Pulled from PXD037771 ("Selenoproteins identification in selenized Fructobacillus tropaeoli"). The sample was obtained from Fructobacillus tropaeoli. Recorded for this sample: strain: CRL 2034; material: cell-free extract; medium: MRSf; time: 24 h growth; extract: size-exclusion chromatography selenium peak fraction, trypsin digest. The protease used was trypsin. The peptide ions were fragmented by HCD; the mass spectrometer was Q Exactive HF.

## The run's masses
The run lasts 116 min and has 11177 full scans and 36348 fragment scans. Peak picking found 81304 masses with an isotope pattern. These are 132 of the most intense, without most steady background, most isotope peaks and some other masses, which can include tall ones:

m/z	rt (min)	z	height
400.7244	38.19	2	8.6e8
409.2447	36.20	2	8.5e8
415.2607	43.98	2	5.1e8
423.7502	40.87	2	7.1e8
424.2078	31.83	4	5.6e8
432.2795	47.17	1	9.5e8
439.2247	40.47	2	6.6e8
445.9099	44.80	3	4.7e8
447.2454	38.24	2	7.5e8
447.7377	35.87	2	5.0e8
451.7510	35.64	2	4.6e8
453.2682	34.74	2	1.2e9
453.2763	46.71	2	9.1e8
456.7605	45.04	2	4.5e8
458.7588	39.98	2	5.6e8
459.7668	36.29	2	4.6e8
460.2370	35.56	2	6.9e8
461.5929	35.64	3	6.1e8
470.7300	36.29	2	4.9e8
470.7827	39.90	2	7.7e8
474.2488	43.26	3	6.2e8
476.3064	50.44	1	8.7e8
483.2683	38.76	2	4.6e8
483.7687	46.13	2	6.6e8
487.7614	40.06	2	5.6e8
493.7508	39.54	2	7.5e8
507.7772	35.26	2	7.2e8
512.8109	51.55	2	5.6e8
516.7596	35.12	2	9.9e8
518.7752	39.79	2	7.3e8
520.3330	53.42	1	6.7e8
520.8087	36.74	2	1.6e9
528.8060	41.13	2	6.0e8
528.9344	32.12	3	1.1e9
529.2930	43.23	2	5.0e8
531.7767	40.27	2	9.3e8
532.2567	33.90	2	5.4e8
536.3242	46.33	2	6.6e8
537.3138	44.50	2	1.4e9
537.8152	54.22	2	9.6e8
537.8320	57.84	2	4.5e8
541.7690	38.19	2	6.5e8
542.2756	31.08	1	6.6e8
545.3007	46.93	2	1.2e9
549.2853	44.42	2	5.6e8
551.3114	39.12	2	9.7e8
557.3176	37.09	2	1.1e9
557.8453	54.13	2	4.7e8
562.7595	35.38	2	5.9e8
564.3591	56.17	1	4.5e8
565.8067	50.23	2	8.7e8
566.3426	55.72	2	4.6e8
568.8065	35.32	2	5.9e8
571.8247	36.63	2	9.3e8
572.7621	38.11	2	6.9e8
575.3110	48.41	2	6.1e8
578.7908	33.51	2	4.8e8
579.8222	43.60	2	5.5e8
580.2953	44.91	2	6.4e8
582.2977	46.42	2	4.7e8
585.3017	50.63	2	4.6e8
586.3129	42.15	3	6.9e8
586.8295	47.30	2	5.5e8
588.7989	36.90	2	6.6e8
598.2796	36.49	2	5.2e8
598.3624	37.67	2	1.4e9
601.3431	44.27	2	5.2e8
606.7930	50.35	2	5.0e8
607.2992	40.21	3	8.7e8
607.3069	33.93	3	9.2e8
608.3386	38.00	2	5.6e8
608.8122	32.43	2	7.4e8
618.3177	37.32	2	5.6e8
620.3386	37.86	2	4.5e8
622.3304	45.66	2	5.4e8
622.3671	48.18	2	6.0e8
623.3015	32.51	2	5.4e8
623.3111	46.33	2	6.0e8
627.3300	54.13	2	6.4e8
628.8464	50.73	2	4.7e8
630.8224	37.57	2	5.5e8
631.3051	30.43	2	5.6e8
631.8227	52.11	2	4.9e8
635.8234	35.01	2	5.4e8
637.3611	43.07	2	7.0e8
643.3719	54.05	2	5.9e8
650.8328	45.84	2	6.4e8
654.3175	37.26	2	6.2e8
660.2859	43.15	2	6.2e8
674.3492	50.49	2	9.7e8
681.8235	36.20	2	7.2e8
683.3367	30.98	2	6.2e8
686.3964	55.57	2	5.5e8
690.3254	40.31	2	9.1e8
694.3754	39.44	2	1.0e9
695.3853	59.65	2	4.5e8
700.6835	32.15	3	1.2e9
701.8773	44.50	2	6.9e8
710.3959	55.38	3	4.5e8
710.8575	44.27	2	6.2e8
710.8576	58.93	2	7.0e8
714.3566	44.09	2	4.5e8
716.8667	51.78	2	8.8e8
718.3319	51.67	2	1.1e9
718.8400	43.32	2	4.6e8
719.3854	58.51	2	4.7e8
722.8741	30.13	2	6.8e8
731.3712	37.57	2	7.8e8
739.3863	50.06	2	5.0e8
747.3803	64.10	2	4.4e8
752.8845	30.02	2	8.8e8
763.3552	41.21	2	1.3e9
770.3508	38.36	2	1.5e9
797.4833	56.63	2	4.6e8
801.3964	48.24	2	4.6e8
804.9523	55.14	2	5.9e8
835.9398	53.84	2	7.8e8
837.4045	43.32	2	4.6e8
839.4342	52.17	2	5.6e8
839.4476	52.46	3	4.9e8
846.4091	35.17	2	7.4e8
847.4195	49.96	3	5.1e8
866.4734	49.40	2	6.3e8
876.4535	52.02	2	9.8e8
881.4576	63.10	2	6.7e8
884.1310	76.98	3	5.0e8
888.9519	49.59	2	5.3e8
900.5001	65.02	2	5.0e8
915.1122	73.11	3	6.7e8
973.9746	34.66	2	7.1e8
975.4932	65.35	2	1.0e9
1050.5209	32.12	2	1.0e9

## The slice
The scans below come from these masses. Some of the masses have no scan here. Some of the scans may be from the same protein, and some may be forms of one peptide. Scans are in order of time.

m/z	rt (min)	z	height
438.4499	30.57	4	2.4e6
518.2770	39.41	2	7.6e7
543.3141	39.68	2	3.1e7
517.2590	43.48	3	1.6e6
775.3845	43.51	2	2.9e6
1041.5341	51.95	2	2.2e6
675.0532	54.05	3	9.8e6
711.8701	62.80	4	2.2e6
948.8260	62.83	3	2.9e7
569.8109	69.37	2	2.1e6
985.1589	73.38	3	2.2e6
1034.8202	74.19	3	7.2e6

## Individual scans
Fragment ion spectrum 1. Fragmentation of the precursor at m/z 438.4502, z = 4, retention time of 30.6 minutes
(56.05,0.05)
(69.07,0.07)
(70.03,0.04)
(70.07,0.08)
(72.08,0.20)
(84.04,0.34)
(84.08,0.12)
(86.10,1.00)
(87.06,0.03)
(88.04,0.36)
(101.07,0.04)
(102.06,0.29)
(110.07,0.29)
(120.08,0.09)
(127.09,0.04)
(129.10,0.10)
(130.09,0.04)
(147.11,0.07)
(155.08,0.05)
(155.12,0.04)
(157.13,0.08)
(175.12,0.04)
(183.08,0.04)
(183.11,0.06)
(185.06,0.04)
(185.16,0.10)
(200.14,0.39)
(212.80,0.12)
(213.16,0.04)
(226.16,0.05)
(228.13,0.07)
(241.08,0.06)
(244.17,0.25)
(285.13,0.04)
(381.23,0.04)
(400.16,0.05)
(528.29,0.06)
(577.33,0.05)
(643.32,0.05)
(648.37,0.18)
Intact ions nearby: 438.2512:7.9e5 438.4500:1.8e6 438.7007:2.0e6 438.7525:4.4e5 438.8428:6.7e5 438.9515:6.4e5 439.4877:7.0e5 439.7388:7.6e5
Identified fragments: {"70.07": "imm. P", "84.04": "imm. E-H2O", "84.08": "imm. K-NH3", "86.10": "imm. L/I", "87.06": "imm. N", "88.04": "a1", "101.07": "imm. Q", "102.06": "imm. E", "110.07": "imm. H", "120.08": "imm. F", "129.10": "y1-H2O", "130.09": "y1-NH3", "147.11": "y1", "226.16": "y2-H2O", "244.17": "y2", "285.13": "internal FH", "381.23": "y3", "400.16": "internal DFH", "528.29": "y4", "643.32": "y5"}
Putative peptide: DNNHGQIEEADFHPK [90%]

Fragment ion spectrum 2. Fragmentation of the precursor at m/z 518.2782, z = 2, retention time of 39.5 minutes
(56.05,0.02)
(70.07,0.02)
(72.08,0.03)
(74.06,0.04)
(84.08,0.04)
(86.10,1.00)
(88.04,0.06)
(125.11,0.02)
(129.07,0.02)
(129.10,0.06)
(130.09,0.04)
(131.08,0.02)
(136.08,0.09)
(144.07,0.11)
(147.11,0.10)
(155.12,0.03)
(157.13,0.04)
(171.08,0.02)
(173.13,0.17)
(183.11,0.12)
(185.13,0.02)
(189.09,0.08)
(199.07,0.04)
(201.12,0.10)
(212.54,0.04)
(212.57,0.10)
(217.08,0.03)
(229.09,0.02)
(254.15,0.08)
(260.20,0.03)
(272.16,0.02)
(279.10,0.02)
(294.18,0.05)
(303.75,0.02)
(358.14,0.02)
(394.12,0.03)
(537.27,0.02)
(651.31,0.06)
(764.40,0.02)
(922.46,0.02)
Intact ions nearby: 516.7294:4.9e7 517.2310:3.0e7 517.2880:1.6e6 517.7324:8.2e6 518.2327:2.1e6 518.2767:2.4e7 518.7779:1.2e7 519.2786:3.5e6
Identified fragments: {"70.07": "imm. P", "84.08": "imm. K-NH3", "86.10": "imm. L/I", "88.04": "imm. D", "129.10": "y1-H2O", "130.09": "y1-NH3", "136.08": "imm. Y", "147.11": "y1", "173.13": "a2", "183.11": "b2-H2O", "201.12": "b2", "922.46": "y8"}
Putative peptide: LSKYANDPK [45%]; else LAKM[+15.9949]SNDLK [5%]
More than one peptide fits the precursor and some of the fragments.

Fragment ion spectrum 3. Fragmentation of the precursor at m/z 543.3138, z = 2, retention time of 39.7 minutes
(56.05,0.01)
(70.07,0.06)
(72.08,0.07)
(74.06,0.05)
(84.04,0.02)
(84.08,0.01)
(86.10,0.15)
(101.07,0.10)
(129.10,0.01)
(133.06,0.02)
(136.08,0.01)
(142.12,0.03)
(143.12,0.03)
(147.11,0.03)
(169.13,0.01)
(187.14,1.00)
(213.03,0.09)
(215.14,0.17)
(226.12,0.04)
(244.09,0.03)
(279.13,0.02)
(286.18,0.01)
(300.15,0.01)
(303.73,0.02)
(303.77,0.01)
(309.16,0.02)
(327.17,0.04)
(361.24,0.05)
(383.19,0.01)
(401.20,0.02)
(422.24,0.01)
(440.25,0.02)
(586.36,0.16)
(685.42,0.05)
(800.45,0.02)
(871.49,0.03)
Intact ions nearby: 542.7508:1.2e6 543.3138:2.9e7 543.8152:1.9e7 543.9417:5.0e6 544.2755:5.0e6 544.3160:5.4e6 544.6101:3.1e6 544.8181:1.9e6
Identified fragments: {"70.07": "imm. P", "72.08": "imm. V", "74.06": "a1", "84.04": "imm. Q-NH3", "84.08": "imm. K-NH3", "86.10": "imm. L/I", "101.07": "imm. Q", "129.10": "y1-H2O", "147.11": "y1", "187.14": "a2", "215.14": "b2", "226.12": "internal PQ", "286.18": "b3", "300.15": "internal IAD", "309.16": "internal PQT-H2O", "327.17": "internal PQT", "361.24": "y3", "383.19": "b4-H2O", "401.20": "b4", "440.25": "internal PQTL", "586.36": "y5", "685.42": "y6", "800.45": "y7", "871.49": "y8"}
Putative peptide: TIADVPQTLK [99%]

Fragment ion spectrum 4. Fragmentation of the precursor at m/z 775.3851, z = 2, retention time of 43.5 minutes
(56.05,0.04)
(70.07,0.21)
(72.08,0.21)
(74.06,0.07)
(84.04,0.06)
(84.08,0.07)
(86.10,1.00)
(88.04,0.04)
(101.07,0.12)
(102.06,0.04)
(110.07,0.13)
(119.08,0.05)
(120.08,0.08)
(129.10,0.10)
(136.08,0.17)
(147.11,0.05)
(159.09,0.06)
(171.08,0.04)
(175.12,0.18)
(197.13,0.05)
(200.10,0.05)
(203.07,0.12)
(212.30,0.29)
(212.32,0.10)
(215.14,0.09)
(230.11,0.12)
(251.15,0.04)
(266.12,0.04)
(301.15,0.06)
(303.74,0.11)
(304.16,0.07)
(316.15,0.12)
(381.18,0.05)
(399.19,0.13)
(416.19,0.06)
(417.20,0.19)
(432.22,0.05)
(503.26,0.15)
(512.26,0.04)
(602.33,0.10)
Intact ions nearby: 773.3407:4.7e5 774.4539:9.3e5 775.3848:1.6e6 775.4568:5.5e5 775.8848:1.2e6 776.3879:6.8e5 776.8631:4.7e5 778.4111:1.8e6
Identified fragments: {"72.08": "imm. V", "74.06": "imm. T", "84.04": "imm. E-H2O", "86.10": "imm. L/I", "88.04": "imm. D", "101.07": "imm. Q", "102.06": "imm. E", "120.08": "imm. F", "175.12": "y1", "197.13": "internal LT-H2O", "200.10": "internal QA", "203.07": "b2", "215.14": "internal LT", "230.11": "internal TQ", "301.15": "internal TQA", "304.16": "y2", "316.15": "b3", "399.19": "b4-H2O", "417.20": "b4", "432.22": "y3", "503.26": "y4", "602.33": "y5"}
Putative peptide: SDLTQAGFQVAQER [99%]

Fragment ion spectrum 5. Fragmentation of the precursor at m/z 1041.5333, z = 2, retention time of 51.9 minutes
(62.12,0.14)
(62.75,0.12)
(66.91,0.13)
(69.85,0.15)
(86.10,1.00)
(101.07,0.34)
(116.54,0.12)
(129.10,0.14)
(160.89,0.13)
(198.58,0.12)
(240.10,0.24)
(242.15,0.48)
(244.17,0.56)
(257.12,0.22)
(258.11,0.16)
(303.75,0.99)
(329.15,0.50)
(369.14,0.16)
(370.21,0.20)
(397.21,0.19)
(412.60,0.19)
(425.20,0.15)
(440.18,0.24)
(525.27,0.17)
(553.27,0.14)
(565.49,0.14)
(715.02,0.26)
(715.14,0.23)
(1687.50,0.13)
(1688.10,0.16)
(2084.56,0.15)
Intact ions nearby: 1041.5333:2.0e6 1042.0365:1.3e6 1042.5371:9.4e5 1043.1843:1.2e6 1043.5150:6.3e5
Identified fragments: {"86.10": "imm. L/I", "101.07": "imm. Q", "129.10": "y1-H2O", "242.15": "b2", "244.17": "y2", "329.15": "internal QEA", "370.21": "b3", "397.21": "internal APID", "553.27": "b5-NH3"}
Putative peptide: LQQEALAPIDDVEVTTDPK [60%]

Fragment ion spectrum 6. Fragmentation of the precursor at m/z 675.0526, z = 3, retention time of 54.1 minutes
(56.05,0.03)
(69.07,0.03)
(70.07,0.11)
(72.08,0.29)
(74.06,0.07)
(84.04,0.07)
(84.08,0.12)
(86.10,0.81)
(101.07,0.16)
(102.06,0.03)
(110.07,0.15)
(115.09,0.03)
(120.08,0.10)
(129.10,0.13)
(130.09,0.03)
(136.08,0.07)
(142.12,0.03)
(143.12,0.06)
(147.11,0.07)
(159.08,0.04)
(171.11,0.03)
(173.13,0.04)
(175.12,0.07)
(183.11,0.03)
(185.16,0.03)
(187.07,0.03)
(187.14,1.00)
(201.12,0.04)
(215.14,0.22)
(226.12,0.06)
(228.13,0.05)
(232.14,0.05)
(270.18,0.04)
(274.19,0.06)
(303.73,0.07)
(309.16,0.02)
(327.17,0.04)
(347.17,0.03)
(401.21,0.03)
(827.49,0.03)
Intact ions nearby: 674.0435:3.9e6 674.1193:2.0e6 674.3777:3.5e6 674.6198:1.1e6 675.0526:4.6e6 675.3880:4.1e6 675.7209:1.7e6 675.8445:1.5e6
Identified fragments: {"70.07": "imm. P", "72.08": "imm. V", "74.06": "a1", "84.04": "imm. E-H2O", "84.08": "imm. K-NH3", "86.10": "imm. L/I", "101.07": "imm. Q", "102.06": "imm. E", "159.08": "internal AD-CO", "175.12": "y1", "187.07": "internal AD", "187.14": "a2", "215.14": "b2", "226.12": "internal PQ", "274.19": "y2", "309.16": "internal PQT-H2O", "327.17": "internal PQT", "401.21": "b4", "827.49": "y7"}
Putative peptide: TIADVPQTLKEPLTIEVR [90%]

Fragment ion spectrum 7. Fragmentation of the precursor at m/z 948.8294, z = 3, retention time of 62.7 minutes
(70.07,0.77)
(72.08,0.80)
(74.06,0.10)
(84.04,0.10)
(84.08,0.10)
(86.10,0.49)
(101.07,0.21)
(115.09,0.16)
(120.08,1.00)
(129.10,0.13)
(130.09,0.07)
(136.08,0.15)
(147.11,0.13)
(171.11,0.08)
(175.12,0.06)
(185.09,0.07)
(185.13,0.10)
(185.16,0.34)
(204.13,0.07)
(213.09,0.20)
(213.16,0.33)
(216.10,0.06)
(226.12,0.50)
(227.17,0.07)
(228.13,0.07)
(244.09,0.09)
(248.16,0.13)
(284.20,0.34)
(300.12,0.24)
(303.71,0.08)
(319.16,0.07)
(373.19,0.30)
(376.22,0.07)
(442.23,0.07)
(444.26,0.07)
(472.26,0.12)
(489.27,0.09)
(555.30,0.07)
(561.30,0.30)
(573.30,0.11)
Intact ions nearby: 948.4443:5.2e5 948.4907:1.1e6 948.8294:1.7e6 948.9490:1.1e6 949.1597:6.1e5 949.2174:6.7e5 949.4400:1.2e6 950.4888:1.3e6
Identified fragments: {"70.07": "imm. P", "72.08": "imm. V", "74.06": "y1²⁺", "84.04": "imm. E-H2O", "84.08": "imm. K-NH3", "86.10": "imm. L/I", "101.07": "imm. Q", "120.08": "imm. F", "129.10": "y1-H2O", "130.09": "y1-NH3", "147.11": "y1", "171.11": "internal VA", "185.09": "internal SP", "185.13": "internal AL", "185.16": "a2", "213.09": "internal PD", "213.16": "b2", "226.12": "internal PQ", "248.16": "y2", "284.20": "b3", "300.12": "internal PDS", "373.19": "internal FPQ", "376.22": "y3", "442.23": "internal ALEQ", "472.26": "internal PQFV", "561.30": "y6", "573.30": "internal PQFVT"}
Putative peptide: LVALEQAFPQFVTPDSPTQNVGGAQTK selected as M+1 [25%]

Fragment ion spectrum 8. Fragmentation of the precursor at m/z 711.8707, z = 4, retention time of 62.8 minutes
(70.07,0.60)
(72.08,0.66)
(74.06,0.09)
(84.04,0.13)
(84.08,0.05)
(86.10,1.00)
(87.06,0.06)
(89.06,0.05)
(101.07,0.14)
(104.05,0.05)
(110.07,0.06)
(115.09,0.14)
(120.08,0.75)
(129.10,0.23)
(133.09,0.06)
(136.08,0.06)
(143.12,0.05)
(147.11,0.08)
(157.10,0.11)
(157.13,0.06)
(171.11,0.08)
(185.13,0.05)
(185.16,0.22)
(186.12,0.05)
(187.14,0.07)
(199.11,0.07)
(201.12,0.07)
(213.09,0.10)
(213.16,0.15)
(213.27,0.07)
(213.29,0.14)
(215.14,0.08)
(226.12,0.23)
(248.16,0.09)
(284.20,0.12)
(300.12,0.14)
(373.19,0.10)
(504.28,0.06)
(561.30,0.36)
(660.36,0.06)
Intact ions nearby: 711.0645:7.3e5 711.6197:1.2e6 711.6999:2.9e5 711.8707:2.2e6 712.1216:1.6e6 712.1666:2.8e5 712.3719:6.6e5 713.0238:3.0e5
Identified fragments: {"70.07": "imm. P", "72.08": "imm. V", "74.06": "y1²⁺", "84.04": "imm. E-H2O", "84.08": "imm. K-NH3", "86.10": "imm. L/I", "87.06": "imm. N", "101.07": "imm. Q", "120.08": "imm. F", "129.10": "y1-H2O", "143.12": "internal VA-CO", "147.11": "y1", "157.10": "internal VG", "157.13": "internal AL-CO", "171.11": "internal VA", "185.13": "internal AL", "185.16": "a2", "199.11": "internal TP", "201.12": "internal VT", "213.09": "internal PD", "213.16": "b2", "226.12": "internal PQ", "248.16": "y2", "284.20": "b3", "300.12": "internal PDS", "373.19": "internal FPQ", "504.28": "y5", "561.30": "y6", "660.36": "y7"}
Putative peptide: LVALEQAFPQFVTPDSPTQNVGGAQTK selected as M+1 [90%]

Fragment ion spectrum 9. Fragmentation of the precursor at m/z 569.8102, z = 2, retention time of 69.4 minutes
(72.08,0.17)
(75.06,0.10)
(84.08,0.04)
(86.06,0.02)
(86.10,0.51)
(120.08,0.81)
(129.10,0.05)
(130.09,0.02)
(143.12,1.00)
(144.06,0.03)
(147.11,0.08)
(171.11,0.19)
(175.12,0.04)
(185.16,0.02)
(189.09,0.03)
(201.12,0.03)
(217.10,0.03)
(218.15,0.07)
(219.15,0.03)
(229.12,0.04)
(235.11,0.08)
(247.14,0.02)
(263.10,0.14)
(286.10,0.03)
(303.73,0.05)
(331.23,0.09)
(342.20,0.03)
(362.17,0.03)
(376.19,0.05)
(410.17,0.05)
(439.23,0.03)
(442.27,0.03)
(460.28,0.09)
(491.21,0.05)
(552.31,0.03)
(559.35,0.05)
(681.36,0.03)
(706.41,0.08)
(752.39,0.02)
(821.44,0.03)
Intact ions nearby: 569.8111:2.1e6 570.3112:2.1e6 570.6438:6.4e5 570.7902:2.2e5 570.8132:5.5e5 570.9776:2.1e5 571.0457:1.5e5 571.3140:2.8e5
Identified fragments: {"72.08": "imm. V", "84.08": "imm. K-NH3", "86.10": "imm. L/I", "120.08": "imm. F", "129.10": "y1-H2O", "130.09": "y1-NH3", "143.12": "a2", "147.11": "y1", "171.11": "b2", "201.12": "y2-NH3", "218.15": "y2", "219.15": "internal FV-CO", "229.12": "internal VE", "235.11": "internal FD-CO", "247.14": "internal FV", "263.10": "internal FD", "331.23": "y3", "342.20": "internal VEL", "362.17": "internal DFV", "376.19": "internal IFD", "410.17": "internal FDF", "442.27": "y4-H2O", "460.28": "y4", "491.21": "internal DFVE", "559.35": "y5", "706.41": "y6", "821.44": "y7"}
Putative peptide: GIFDFVELAK [99%]
Likely also present: DTSLASGIVLAELTYR (3+), giving y1 175.12, y3 439.23, y4 552.31, y5 681.36, y6 752.39

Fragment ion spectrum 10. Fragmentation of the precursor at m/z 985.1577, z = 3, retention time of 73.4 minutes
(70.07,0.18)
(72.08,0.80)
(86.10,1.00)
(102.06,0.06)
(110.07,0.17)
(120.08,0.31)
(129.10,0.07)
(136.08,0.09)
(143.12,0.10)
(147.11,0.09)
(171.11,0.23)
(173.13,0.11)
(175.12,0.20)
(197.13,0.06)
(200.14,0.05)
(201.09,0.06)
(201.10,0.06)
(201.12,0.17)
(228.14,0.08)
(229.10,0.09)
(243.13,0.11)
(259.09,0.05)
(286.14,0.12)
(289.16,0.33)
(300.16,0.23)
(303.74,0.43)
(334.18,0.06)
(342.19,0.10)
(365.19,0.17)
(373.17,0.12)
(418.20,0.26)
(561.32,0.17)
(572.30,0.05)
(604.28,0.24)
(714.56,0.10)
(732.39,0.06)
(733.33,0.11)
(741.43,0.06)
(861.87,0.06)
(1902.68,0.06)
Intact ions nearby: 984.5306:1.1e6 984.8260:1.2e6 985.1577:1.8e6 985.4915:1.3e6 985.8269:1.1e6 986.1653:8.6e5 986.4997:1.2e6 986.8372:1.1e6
Identified fragments: {"70.07": "imm. P", "72.08": "imm. V", "86.10": "imm. L/I", "102.06": "imm. E", "110.07": "imm. H", "120.08": "imm. F", "143.12": "internal LG-CO", "171.11": "internal LG", "173.13": "internal LS-CO", "175.12": "y1", "197.13": "internal PV", "200.14": "a2", "201.10": "internal PM-CO", "201.12": "internal LS", "228.14": "b2", "229.10": "internal PM", "243.13": "internal LE", "259.09": "internal EE", "286.14": "internal LGD", "289.16": "y2", "342.19": "internal PML", "365.19": "b3", "373.17": "internal SLGD", "418.20": "y3", "561.32": "b5", "604.28": "y4", "733.33": "y5"}
Putative peptide: VQHPVPMLSLGDVFSLEELQEWENR selected as M+1 [90%]

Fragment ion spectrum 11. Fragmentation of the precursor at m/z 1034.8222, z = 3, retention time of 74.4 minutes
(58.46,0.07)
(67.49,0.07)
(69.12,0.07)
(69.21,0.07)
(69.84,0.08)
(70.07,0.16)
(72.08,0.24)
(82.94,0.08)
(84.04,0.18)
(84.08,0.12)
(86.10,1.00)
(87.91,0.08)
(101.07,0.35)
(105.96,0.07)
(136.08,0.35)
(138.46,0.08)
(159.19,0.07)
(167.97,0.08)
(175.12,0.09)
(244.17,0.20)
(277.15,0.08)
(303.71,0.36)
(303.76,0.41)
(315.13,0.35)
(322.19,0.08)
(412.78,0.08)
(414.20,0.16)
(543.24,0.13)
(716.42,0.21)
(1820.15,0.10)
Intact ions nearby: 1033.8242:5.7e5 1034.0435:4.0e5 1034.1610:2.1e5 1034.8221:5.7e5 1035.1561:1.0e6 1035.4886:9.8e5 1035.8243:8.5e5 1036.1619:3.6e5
Identified fragments: {"70.07": "imm. P", "72.08": "imm. V", "84.04": "imm. E-H2O", "84.08": "imm. K-NH3", "86.10": "imm. L/I", "101.07": "imm. Q", "136.08": "imm. Y", "244.17": "y2", "315.13": "b3", "414.20": "b4", "543.24": "b5"}
Putative peptide: DAQVEISQLQDELTDYGIAYYEQDAPK [60%]

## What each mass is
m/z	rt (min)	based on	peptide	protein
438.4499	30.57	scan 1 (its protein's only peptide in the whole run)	DNNHGQIEEADFHPK	Diacylglycerol kinase (DgkA) (A0ABN9YUX3) (rests on one peptide)
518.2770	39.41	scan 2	LSKYANDPK (only a guess)	Glycosyltransferase involved in cell wall bisynthesis (RfaB) (A0ABM9MZX9), if the peptide is right
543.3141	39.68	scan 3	TIADVPQTLK	a variant or close relative of ligA
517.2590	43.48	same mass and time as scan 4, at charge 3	SDLTQAGFQVAQER	Glycosyltransferase involved in cell wall bisynthesis (RfaB) (A0ABM9MZX9)
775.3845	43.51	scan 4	SDLTQAGFQVAQER	Glycosyltransferase involved in cell wall bisynthesis (RfaB) (A0ABM9MZX9)
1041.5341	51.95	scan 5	LQQEALAPIDDVEVTTDPK (uncertain)	Glycosyltransferase involved in cell wall bisynthesis (RfaB) (A0ABM9MZX9), if the peptide is right
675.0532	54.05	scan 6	TIADVPQTLKEPLTIEVR	a variant or close relative of ligA
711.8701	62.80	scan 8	LVALEQAFPQFVTPDSPTQNVGGAQTK selected as M+1	ligA
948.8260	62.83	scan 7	LVALEQAFPQFVTPDSPTQNVGGAQTK selected as M+1 (only a guess)	ligA, if the peptide is right
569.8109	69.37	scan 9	GIFDFVELAK	Glycosyltransferase involved in cell wall bisynthesis (RfaB) (A0ABM9MZX9)
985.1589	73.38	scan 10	VQHPVPMLSLGDVFSLEELQEWENR selected as M+1	ligA
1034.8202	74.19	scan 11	DAQVEISQLQDELTDYGIAYYEQDAPK (uncertain)	ligA, if the peptide is right

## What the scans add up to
- Scans 3, 6, 8 and 10: 4 peptides of DNA ligase (ligA, A0A3F3HF33) or of its close relatives. Scans 7 and 11 may belong here too.
- Scans 4 and 9: 2 peptides of Glycosyltransferase involved in cell wall bisynthesis (RfaB) (R53137_KAKDMLNK_01352, A0ABM9MZX9). These scans cover residues 196-205 and 324-337 of its 378 residues. Scans 2 and 5 may belong here too.